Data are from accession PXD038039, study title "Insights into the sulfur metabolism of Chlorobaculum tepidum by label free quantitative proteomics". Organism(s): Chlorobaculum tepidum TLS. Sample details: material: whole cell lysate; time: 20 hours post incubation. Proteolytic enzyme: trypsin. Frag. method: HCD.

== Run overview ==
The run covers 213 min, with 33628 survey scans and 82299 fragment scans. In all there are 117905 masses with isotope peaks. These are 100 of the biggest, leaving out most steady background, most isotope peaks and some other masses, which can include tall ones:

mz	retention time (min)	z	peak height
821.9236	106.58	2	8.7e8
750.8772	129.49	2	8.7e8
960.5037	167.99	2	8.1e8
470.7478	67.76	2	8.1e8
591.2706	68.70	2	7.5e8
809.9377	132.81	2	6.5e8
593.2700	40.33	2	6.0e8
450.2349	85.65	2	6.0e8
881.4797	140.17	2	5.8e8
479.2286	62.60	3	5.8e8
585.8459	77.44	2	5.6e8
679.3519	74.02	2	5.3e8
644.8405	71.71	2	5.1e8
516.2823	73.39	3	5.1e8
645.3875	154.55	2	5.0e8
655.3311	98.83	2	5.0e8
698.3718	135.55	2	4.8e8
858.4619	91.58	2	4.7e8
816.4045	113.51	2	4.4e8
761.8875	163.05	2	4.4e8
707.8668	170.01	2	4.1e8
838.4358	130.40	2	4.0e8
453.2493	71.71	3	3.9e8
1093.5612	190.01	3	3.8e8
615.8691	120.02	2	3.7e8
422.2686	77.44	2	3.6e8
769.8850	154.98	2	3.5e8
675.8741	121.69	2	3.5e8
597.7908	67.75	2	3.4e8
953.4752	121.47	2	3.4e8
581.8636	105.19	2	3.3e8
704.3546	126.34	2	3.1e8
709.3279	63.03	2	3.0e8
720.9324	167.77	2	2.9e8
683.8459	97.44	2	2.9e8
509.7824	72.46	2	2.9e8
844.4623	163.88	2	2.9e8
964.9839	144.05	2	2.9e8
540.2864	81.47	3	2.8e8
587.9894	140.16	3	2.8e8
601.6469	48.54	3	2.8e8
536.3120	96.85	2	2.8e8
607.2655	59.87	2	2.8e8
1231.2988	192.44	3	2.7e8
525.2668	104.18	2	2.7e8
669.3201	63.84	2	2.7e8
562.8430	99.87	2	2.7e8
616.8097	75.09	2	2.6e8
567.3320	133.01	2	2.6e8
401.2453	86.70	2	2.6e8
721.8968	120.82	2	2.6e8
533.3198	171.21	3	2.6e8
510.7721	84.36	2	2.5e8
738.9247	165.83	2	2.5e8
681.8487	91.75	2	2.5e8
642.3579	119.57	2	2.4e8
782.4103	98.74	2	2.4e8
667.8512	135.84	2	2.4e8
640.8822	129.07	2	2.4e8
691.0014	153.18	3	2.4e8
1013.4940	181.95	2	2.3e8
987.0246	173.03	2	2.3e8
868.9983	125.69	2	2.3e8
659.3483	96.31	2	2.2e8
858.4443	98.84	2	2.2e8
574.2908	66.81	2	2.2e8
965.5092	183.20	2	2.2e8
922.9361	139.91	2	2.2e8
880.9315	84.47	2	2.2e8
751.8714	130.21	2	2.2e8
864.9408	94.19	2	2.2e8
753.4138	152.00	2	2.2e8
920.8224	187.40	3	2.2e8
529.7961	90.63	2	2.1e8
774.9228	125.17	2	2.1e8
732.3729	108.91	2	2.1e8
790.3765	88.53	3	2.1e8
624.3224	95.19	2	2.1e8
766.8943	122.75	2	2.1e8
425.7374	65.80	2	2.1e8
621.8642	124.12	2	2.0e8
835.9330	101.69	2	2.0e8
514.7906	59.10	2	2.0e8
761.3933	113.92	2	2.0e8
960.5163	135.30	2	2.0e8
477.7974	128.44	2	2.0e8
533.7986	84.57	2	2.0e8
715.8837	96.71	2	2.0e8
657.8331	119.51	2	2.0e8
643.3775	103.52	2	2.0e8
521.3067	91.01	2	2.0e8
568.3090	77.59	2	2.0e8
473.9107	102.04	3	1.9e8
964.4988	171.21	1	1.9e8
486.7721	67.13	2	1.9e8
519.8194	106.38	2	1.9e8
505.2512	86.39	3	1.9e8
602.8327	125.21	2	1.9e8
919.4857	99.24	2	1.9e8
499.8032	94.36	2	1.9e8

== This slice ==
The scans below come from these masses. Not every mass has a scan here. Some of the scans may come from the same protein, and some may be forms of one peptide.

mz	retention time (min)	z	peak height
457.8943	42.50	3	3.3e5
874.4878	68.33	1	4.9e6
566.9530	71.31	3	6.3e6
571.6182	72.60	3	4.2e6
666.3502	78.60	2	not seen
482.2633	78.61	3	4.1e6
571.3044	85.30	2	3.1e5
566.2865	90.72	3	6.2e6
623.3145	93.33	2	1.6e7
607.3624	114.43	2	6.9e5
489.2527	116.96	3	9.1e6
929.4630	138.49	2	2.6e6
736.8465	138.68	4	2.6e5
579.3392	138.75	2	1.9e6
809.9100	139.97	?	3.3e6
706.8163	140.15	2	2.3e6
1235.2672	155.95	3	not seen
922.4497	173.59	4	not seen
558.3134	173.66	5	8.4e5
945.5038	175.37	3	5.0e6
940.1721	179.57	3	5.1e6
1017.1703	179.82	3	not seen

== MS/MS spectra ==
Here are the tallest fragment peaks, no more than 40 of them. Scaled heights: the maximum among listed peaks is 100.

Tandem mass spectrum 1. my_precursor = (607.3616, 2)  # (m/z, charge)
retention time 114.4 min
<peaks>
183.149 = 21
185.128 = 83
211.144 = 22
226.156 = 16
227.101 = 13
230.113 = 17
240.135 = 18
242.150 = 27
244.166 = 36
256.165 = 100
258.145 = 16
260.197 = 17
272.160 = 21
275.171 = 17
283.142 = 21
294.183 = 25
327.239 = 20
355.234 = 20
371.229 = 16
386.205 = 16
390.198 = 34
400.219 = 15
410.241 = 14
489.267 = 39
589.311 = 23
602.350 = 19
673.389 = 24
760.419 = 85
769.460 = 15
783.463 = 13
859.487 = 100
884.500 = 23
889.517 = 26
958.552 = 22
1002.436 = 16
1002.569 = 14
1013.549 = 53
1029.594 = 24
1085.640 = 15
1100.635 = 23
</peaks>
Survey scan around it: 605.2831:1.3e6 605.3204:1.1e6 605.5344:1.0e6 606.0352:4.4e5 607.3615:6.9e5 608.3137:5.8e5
Peak identities: [(390.198, "y3"), (489.267, "y4"), (602.350, "y5"), (673.389, "y6"), (760.419, "y7"), (859.487, "y8"), (958.552, "y9"), (1029.594, "y10"), (1100.635, "y11"), (185.128, "b2"), (256.165, "b3"), (355.234, "b4"), (258.145, "y2-H2O"), (327.239, "a4"), (242.150, "int. AAV"), (272.160, "int. SAI"), (371.229, "int. VSAI")]
First choice: IAAVVSAIVNEK (very high, 99%)

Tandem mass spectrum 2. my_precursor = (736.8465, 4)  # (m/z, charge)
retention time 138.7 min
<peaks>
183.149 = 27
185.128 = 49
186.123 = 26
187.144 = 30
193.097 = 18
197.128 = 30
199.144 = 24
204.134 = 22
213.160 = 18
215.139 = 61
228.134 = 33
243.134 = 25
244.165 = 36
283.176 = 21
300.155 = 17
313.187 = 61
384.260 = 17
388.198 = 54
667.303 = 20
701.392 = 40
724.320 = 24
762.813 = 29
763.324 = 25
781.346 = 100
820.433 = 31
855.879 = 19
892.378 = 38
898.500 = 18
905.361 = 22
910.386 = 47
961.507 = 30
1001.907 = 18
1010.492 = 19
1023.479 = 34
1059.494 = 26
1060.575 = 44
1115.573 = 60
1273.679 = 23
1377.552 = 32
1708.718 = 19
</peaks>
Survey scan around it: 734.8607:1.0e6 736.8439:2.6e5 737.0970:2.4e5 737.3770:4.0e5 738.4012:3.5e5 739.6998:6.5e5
Peak identities: no ion series assigned
First choice: none found

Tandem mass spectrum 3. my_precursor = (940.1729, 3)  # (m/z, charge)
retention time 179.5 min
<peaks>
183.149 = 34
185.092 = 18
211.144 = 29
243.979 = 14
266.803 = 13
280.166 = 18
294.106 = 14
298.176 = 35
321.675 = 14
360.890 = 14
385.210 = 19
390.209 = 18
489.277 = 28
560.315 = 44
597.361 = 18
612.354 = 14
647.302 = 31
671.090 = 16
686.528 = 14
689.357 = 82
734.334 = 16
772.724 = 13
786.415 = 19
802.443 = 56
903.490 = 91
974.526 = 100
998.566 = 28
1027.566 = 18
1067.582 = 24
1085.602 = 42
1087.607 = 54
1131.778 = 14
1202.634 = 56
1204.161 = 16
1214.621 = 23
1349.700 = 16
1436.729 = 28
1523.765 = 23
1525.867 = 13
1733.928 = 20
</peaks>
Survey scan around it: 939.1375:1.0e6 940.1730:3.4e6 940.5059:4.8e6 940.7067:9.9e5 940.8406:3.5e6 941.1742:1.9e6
Peak identities: [(390.209, "y3"), (489.277, "y4"), (560.315, "y5"), (689.357, "y6"), (802.443, "y7"), (903.490, "y8"), (974.526, "y9"), (1087.607, "y10"), (1202.634, "y11"), (1349.700, "y12"), (1436.729, "y13"), (1523.765, "y14"), (612.354, "b6"), (786.415, "b8"), (998.566, "b10"), (1085.602, "b11"), (1067.582, "b11-H2O"), (183.149, "int. PI-CO"), (185.092, "int. SP"), (211.144, "int. PI"), (280.166, "int. PIS-H2O"), (298.176, "int. PIS"), (385.210, "int. PISS"), (597.361, "int. PISSLV"), (647.302, "int. PLSSFD")]
First choice: AAMKPISSLVSPLSSFDLATLEAVQSR (very high, 99%)

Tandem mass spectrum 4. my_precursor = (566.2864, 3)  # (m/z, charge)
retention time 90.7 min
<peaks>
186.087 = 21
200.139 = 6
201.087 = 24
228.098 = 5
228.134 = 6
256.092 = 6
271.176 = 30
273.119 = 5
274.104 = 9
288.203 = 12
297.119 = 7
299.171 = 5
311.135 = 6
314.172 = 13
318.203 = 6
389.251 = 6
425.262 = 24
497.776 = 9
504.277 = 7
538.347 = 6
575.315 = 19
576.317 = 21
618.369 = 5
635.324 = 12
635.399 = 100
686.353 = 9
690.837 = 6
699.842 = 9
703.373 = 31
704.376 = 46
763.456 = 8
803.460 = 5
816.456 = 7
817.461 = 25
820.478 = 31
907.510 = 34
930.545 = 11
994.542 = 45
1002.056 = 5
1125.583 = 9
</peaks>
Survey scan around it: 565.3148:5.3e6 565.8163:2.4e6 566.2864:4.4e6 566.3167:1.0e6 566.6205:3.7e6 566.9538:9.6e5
Peak identities: [(288.203, "y2"), (425.262, "y3"), (538.347, "y4"), (635.399, "y5"), (318.203, "y5++"), (763.456, "y6"), (820.478, "y7"), (907.510, "y8"), (994.542, "y9"), (497.776, "y9++"), (1125.583, "y10"), (635.324, "y12++"), (699.842, "y13++"), (186.087, "b3"), (299.171, "b4"), (271.176, "y2-NH3"), (618.369, "y5-NH3"), (690.837, "y13-H2O++"), (228.134, "int. GGI"), (256.092, "int. EGS-H2O"), (273.119, "int. SGQ"), (274.104, "int. EGS")]
First choice: AGGIEGSMSSGQPIHIR (very high, 99%)
Further peaks fit a co-eluting peptide: EALIQADITR/2 at m/z 565.31, with b2 201.087, b3 314.172, y3 389.251, y4 504.277, y5 575.315, y6 703.373, y7 816.456

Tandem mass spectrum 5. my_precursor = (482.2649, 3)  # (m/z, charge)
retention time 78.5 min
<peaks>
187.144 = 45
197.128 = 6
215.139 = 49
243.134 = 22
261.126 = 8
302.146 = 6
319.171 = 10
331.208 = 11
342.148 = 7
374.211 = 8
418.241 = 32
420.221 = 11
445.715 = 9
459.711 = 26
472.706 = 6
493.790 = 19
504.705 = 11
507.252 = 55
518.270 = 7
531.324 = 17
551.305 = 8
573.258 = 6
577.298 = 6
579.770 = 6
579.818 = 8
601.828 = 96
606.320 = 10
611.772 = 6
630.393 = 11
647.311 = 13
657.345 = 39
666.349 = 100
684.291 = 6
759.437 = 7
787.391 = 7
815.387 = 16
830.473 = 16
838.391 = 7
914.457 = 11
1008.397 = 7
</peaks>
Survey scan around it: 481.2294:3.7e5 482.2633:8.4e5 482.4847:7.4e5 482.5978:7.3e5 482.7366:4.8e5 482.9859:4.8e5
Peak identities: [(331.208, "y3"), (418.241, "y4"), (531.324, "y5"), (630.393, "y6"), (759.437, "y7"), (830.473, "y8"), (493.790, "y9++"), (551.305, "y10++"), (601.828, "y11++"), (666.349, "y12++"), (243.134, "b2"), (815.387, "b7"), (914.457, "b8"), (657.345, "y12-H2O++"), (577.298, "b11-H2O++"), (215.139, "a2"), (787.391, "a7")]
First choice: IETDRAEVLSGVR (very high, 99%)
Further peaks fit a co-eluting peptide: TLLM(ox)M(ox)PHHDNVVSTSGR/4 at m/z 482.48, with y3 319.171, y4 420.221, y5 507.252, y6 606.320

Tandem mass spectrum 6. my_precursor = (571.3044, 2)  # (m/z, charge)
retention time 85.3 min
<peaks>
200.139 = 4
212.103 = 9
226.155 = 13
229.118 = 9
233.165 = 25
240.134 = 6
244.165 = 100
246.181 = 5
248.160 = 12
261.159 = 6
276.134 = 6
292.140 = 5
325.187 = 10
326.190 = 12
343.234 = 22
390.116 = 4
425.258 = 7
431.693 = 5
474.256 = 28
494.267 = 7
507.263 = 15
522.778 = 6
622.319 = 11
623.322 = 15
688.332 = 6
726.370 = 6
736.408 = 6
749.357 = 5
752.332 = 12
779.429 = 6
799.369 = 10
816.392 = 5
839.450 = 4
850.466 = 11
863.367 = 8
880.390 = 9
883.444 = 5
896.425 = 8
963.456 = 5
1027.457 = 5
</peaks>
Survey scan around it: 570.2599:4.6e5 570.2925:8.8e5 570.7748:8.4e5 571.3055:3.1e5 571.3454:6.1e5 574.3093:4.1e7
Peak identities: [(246.181, "y2"), (779.429, "y7"), (850.466, "y8"), (494.267, "y9++"), (522.778, "y10++"), (292.140, "b3"), (749.357, "b8"), (896.425, "b9")]
First choice: PGHADLTGFVK (high, 90%)

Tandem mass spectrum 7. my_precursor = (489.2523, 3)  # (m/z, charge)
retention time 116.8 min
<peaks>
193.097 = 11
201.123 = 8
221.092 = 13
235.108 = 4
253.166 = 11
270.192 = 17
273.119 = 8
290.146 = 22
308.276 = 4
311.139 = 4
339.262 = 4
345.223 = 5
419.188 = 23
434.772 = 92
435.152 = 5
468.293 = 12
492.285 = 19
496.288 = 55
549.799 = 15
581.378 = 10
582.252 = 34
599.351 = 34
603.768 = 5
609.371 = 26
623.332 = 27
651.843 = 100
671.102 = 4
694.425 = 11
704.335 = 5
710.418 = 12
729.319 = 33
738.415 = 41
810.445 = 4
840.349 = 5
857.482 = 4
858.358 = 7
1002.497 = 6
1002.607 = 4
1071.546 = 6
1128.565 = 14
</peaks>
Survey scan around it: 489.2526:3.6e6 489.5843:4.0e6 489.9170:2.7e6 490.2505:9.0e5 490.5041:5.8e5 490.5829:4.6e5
Peak identities: [(290.146, "y2"), (599.351, "y5"), (434.772, "y7++"), (492.285, "y8++"), (549.799, "y9++"), (623.332, "y10++"), (651.843, "y11++"), (221.092, "b2"), (273.119, "y2-NH3"), (193.097, "a2"), (270.192, "int. IR"), (435.152, "int. GFDD")]
First choice: YGFDDIRPVIDR (very high, 99%)

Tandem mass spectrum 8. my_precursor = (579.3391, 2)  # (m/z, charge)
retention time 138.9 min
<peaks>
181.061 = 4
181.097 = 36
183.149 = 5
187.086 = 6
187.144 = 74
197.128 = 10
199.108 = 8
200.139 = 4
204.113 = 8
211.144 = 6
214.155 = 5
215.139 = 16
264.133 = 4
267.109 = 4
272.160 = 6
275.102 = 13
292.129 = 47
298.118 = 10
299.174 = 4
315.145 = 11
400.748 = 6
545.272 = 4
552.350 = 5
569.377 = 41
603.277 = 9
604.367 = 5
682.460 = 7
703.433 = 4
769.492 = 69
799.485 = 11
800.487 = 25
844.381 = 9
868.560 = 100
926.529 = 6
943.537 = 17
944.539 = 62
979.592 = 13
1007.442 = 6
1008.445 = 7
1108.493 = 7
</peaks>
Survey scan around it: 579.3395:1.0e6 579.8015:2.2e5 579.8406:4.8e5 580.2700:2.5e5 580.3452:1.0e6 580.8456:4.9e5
Peak identities: [(799.485, "y7"), (943.537, "y9"), (215.139, "b2"), (272.160, "b3"), (926.529, "y9-NH3"), (197.128, "b2-H2O"), (187.144, "a2")]
First choice: TIGSPVAMLIR (high, 90%)

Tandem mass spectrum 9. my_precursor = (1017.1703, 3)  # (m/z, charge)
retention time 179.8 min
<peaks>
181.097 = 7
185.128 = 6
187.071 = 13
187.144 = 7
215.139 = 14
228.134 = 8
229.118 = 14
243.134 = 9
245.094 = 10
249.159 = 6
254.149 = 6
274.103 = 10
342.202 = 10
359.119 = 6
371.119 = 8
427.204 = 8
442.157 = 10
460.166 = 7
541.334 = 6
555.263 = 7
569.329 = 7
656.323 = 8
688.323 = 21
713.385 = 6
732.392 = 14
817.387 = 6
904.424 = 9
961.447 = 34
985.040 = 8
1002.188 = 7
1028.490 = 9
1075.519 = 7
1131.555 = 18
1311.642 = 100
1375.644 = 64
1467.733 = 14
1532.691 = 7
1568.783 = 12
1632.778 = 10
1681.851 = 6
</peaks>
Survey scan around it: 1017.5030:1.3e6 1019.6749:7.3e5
Peak identities: [(427.204, "y3"), (555.263, "y4"), (817.387, "y6"), (904.424, "y7"), (961.447, "y8"), (1131.555, "y10"), (1375.644, "y12"), (688.323, "y12++"), (1632.778, "y15"), (187.071, "b2"), (359.119, "b4"), (460.166, "b5"), (1028.490, "b11"), (1311.642, "y12-CH4SO"), (656.323, "y12-CH4SO++"), (1467.733, "y14-CH4SO"), (1568.783, "y15-CH4SO"), (442.157, "b5-H2O"), (187.144, "int. TL-CO"), (215.139, "int. TL"), (228.134, "int. VQ"), (229.118, "int. VE"), (243.134, "int. EL"), (245.094, "int. PM(ox)"), (254.149, "int. GVP"), (274.103, "int. GDT"), (342.202, "int. IVE")]
First choice: ADGDTLGGIVELYITGVPM(ox)GLGSYVQHDR (high, 90%)

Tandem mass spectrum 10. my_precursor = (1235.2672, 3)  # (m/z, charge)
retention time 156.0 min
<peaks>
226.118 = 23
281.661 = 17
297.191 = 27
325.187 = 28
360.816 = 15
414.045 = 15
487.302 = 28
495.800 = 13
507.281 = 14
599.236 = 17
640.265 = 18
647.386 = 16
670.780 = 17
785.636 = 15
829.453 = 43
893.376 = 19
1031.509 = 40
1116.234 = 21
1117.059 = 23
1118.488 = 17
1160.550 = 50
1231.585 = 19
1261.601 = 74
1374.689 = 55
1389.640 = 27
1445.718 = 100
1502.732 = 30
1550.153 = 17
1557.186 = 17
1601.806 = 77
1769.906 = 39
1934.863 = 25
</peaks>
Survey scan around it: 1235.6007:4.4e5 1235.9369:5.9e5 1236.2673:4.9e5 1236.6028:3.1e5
Peak identities: [(487.302, "y4"), (829.453, "y7"), (1031.509, "y9"), (1160.550, "y10"), (1261.601, "y11"), (1374.689, "y12"), (1445.718, "y13"), (1769.906, "y17"), (893.376, "b8"), (1118.488, "b11"), (1231.585, "b12"), (1389.640, "b14"), (1502.732, "b15"), (1601.806, "b16"), (226.118, "int. GPA"), (325.187, "int. PAGV")]
First choice: YFTAGESHGPALSAIVEGM(ox)PAGVALTESDINDQLAR (high, 90%)

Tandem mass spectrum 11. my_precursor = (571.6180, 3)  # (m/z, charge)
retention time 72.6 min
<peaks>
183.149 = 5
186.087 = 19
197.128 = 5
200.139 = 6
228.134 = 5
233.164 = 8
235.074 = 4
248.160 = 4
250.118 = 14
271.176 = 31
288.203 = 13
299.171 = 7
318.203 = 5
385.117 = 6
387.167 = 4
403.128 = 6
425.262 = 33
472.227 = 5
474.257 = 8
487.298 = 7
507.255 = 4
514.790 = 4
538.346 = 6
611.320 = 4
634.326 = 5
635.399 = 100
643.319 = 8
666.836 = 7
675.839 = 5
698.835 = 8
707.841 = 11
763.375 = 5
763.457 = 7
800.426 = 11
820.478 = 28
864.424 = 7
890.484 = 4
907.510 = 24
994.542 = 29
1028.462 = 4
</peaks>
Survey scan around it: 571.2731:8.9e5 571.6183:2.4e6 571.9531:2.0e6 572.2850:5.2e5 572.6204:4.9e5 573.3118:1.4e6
Relative to scan 4, the neutral mass is about 15.99 Da heavier. Shared peaks include scan 4's y3, y4, y5, y5++, y6, y7, y8 and y9. Moved by the same mass, divided by the ion's charge: scan 4's y12++ to 643.319, y13++ to 707.841.
Peak identities: [(288.203, "y2"), (425.262, "y3"), (538.346, "y4"), (635.399, "y5"), (318.203, "y5++"), (763.457, "y6"), (820.478, "y7"), (907.510, "y8"), (994.542, "y9"), (643.319, "y12++"), (707.841, "y13++"), (186.087, "b3"), (299.171, "b4"), (271.176, "y2-NH3"), (890.484, "y8-NH3"), (611.320, "y12-CH4SO++"), (675.839, "y13-CH4SO++"), (698.835, "y13-H2O++"), (228.134, "int. GGI"), (235.074, "int. SM(ox)")]
First choice: AGGIEGSM(ox)SSGQPIHIR (very high, 99%)

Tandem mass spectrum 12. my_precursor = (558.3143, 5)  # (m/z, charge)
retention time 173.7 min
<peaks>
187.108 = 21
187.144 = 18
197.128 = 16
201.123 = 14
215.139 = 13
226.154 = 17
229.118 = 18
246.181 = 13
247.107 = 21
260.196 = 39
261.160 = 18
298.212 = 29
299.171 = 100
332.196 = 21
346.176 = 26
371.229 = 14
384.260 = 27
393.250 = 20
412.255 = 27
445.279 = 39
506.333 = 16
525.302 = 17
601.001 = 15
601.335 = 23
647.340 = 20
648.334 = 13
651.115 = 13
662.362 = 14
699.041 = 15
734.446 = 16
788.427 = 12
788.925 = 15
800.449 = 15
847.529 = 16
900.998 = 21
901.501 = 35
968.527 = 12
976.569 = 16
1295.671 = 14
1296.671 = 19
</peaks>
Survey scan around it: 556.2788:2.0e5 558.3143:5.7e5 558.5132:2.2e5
Peak identities: no ion series assigned
First choice: no reliable match

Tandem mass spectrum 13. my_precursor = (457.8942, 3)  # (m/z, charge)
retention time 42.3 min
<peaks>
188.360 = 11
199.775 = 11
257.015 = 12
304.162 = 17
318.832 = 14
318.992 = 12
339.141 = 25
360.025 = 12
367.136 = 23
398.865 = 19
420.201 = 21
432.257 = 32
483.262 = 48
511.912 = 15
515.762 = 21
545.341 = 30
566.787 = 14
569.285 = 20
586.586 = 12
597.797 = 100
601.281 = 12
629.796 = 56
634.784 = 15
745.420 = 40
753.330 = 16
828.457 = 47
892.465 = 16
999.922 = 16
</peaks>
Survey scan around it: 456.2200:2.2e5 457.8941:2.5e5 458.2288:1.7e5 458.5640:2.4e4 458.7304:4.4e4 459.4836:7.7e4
Peak identities: [(304.162, "y2"), (432.257, "y3"), (545.341, "y4"), (745.420, "y6"), (601.281, "y10++"), (629.796, "y11++"), (420.201, "y11+++"), (828.457, "y7-CH4SO"), (569.285, "y10-CH4SO++"), (597.797, "y11-CH4SO++"), (367.136, "int. GGDH")]
First choice: LGGDHM(ox)AEIKER (very high, 99%)

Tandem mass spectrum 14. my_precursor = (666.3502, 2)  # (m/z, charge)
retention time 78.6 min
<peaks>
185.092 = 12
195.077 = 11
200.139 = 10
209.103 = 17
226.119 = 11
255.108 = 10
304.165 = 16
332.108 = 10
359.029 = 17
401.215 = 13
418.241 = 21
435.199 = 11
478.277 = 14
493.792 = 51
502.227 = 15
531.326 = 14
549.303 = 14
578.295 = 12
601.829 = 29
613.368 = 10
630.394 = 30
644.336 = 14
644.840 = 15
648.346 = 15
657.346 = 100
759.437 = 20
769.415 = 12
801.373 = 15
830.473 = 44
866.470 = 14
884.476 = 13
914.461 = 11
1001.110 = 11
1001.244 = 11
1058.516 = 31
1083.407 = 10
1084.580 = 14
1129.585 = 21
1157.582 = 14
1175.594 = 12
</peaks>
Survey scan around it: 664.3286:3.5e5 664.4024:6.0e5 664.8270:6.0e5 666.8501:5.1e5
Against scan 5, this peptide measures about 113.09 Da lighter. Shared peaks include that scan's y4, y5, y6, y7, y8, y9++ and y11++. Shifted by that mass: scan 5's b8 to 801.373 (b7 here).
Peak identities: [(418.241, "y4"), (531.326, "y5"), (630.394, "y6"), (759.437, "y7"), (830.473, "y8"), (493.792, "y9++"), (601.829, "y11++"), (502.227, "b4"), (801.373, "b7"), (914.461, "b8"), (1058.516, "b10"), (1157.582, "b11"), (401.215, "y4-NH3"), (613.368, "y6-NH3"), (1084.580, "y10-NH3"), (1129.585, "a11"), (657.346, "parent-H2O++")]
First choice: ETDRAEVLSGVR (very high, 99%)

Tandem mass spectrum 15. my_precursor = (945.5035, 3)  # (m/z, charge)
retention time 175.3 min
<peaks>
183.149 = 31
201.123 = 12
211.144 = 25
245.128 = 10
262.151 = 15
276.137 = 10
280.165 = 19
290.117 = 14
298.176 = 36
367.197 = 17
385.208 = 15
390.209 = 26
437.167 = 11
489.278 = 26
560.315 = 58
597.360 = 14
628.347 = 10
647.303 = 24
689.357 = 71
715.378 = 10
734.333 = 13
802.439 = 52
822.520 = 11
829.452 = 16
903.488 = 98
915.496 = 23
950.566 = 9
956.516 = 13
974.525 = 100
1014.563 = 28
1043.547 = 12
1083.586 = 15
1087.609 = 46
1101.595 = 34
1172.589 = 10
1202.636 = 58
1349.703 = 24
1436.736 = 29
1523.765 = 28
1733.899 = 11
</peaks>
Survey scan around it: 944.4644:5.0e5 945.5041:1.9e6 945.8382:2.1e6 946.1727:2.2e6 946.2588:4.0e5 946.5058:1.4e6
Against scan 3, the neutral mass is about 15.99 Da heavier. Shared peaks include scan 3's y7, y8, y9, y10, y11, y12, y13 and y14. Moved by the same mass: that scan's b6 to 628.347, b10 to 1014.563, b11 to 1101.595.
Peak identities: [(262.151, "y2"), (390.209, "y3"), (489.278, "y4"), (560.315, "y5"), (689.357, "y6"), (802.439, "y7"), (903.488, "y8"), (974.525, "y9"), (1087.609, "y10"), (1202.636, "y11"), (1349.703, "y12"), (1436.736, "y13"), (1523.765, "y14"), (1733.899, "y16"), (290.117, "b3"), (628.347, "b6"), (715.378, "b7"), (915.496, "b9"), (1014.563, "b10"), (1101.595, "b11"), (245.128, "y2-NH3"), (956.516, "y9-H2O"), (950.566, "b10-CH4SO"), (1083.586, "b11-H2O"), (183.149, "int. PI-CO"), (201.123, "int. IS"), (211.144, "int. PI"), (276.137, "int. M(ox)K"), (280.165, "int. PIS-H2O"), (298.176, "int. PIS"), (385.208, "int. PISS"), (437.167, "int. SSFD"), (597.360, "int. PISSLV"), (647.303, "int. PLSSFD")]
First choice: AAM(ox)KPISSLVSPLSSFDLATLEAVQSR (very high, 99%)

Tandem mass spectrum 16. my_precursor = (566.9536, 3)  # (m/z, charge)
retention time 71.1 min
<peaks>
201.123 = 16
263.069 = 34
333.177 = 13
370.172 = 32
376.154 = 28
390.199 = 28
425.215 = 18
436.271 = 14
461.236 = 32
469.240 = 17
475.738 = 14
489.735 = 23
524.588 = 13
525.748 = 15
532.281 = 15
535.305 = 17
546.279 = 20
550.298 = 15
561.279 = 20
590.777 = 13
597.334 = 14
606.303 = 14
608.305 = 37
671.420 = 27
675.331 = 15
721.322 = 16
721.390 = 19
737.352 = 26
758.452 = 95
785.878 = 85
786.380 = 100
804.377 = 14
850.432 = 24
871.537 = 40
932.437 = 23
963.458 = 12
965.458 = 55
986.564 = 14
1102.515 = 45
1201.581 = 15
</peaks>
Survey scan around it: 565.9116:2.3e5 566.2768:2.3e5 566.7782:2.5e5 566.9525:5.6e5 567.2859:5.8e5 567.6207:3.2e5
Peak identities: [(333.177, "y3"), (390.199, "y4"), (461.236, "y5"), (608.305, "y6"), (721.390, "y7"), (850.432, "y8"), (965.458, "y9"), (1102.515, "y10"), (1201.581, "y11"), (737.352, "y14++"), (785.878, "y15++"), (597.334, "b6"), (425.215, "b8++"), (489.735, "b9++"), (546.279, "b10++"), (675.331, "b13-NH3++"), (561.279, "parent-NH3+++"), (370.172, "int. PGSQ"), (469.240, "int. PGSQV"), (606.303, "int. PGSQVH"), (786.380, "y15++ iso1")]
First choice: KPGSQVHDELFAGGEK (very high, 99%)

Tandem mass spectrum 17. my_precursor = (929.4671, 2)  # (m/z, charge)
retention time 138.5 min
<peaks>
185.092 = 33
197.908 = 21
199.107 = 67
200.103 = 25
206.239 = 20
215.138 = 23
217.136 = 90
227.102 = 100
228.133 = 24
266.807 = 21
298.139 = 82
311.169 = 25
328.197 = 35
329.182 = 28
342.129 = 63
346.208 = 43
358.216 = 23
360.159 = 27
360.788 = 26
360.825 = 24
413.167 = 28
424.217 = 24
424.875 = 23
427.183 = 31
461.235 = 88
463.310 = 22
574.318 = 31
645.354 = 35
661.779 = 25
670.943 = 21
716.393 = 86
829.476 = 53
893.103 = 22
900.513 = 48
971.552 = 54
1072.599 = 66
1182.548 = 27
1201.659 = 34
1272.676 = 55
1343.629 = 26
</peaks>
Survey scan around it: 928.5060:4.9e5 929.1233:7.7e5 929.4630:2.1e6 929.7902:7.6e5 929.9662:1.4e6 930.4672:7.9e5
Peak identities: [(346.208, "y3"), (461.235, "y4"), (574.318, "y5"), (645.354, "y6"), (716.393, "y7"), (829.476, "y8"), (900.513, "y9"), (971.552, "y10"), (1072.599, "y11"), (1272.676, "y13"), (360.159, "b3"), (328.197, "y3-H2O"), (329.182, "y3-NH3"), (217.136, "a2"), (199.107, "int. PE-CO"), (200.103, "int. QA"), (227.102, "int. PE"), (298.139, "int. PEA"), (342.129, "int. DPE"), (413.167, "int. DPEA"), (427.183, "int. PEAE")]
First choice: MLDPEAETAAIAAIDQAK (very high, 99%)

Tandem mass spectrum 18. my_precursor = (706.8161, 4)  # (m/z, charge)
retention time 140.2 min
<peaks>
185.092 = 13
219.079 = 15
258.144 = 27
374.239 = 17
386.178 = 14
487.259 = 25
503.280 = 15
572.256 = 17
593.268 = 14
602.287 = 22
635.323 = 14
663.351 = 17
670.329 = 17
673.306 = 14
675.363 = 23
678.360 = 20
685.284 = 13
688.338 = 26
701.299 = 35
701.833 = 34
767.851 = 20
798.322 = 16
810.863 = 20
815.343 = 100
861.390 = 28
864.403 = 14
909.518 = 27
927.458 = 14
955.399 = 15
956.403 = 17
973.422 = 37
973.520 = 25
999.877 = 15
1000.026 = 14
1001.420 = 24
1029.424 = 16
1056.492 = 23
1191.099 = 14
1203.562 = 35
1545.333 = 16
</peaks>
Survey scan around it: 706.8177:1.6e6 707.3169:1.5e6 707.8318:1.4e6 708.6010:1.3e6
Peak identities: [(374.239, "y3"), (503.280, "y4"), (675.363, "y6"), (927.458, "y8"), (1056.492, "y9"), (1203.562, "y10"), (602.287, "y10++"), (701.833, "y12++"), (810.863, "y14++"), (861.390, "y15++"), (386.178, "b3"), (572.256, "b4"), (701.299, "b5"), (815.343, "b6"), (1001.420, "b7"), (258.144, "y2-NH3"), (798.322, "b6-NH3"), (673.306, "a5"), (973.422, "a7"), (219.079, "int. SM")]
First choice: NRDWENWTTSMAQFEDHATEVQK selected as M+1 (very high, 99%)

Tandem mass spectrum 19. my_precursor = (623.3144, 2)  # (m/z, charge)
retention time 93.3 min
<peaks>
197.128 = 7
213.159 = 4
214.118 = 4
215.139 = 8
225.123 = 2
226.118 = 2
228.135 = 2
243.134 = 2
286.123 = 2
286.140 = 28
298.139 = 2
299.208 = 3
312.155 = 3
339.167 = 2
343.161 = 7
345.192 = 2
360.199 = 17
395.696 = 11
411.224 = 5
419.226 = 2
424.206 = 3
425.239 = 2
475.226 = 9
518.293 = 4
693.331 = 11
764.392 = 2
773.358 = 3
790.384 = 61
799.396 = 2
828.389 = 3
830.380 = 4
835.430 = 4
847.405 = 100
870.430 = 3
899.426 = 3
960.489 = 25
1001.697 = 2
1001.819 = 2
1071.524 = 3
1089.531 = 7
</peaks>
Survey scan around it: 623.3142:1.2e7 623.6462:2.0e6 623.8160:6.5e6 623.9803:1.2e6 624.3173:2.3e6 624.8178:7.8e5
Peak identities: [(360.199, "y3"), (475.226, "y4"), (693.331, "y6"), (790.384, "y7"), (395.696, "y7++"), (847.405, "y8"), (424.206, "y8++"), (960.489, "y9"), (1089.531, "y10"), (286.140, "b3"), (773.358, "y7-NH3"), (830.380, "y8-NH3"), (215.139, "int. EI-CO"), (225.123, "int. EI-H2O"), (226.118, "int. GPA"), (243.134, "int. EI")]
First choice: GVEIGPAFDNAR (very high, 99%)

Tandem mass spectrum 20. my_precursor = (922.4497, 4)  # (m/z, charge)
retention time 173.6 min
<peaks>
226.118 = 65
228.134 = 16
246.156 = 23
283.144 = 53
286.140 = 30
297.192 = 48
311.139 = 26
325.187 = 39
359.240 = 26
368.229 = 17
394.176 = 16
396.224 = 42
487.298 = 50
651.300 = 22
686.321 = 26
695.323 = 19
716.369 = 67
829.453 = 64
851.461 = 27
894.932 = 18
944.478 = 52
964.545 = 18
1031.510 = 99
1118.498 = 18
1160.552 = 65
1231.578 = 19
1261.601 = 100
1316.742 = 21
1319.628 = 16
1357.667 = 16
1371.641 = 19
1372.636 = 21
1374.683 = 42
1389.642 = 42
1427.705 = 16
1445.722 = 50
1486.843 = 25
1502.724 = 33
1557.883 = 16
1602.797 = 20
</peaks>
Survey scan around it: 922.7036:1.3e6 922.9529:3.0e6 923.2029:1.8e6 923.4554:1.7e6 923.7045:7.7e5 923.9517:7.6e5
Peak identities: no ion series assigned
First choice: no reliable match

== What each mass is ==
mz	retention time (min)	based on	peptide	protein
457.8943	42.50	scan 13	LGGDHM(ox)AEIKER	aroC
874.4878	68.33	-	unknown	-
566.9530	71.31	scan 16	KPGSQVHDELFAGGEK	aroC
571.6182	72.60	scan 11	AGGIEGSM(ox)SSGQPIHIR	aroC
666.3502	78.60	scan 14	ETDRAEVLSGVR	aroC
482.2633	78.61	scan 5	IETDRAEVLSGVR	aroC
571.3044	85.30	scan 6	PGHADLTGFVK	aroC
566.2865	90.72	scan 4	AGGIEGSMSSGQPIHIR	aroC
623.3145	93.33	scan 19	GVEIGPAFDNAR	aroC
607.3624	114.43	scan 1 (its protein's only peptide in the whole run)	IAAVVSAIVNEK	TIR domain protein (Q8KCF6) (rests on one peptide)
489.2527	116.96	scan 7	YGFDDIRPVIDR	aroC
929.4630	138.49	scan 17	MLDPEAETAAIAAIDQAK	aroC
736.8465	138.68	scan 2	unknown	-
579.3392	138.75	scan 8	TIGSPVAMLIR	aroC
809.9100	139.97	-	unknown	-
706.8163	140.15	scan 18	NRDWENWTTSMAQFEDHATEVQK selected as M+1	aroC
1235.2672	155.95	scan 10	YFTAGESHGPALSAIVEGM(ox)PAGVALTESDINDQLAR	aroC
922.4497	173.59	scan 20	unknown	-
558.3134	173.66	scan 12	unknown	-
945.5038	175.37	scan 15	AAM(ox)KPISSLVSPLSSFDLATLEAVQSR	aroC
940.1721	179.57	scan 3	AAMKPISSLVSPLSSFDLATLEAVQSR	aroC
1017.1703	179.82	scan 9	ADGDTLGGIVELYITGVPM(ox)GLGSYVQHDR	aroC

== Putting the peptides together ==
- Scans 3, 4, 5, 6, 7, 8, 9, 10, 11, 13, 14, 15, 16, 17, 18 and 19: 14 peptides of Chorismate synthase (aroC, Q8KCI9). These scans cover residues 4-39, 52-64, 68-101, 107-129, 197-243, 261-288, 297-340 and 372-383 of its 397 residues.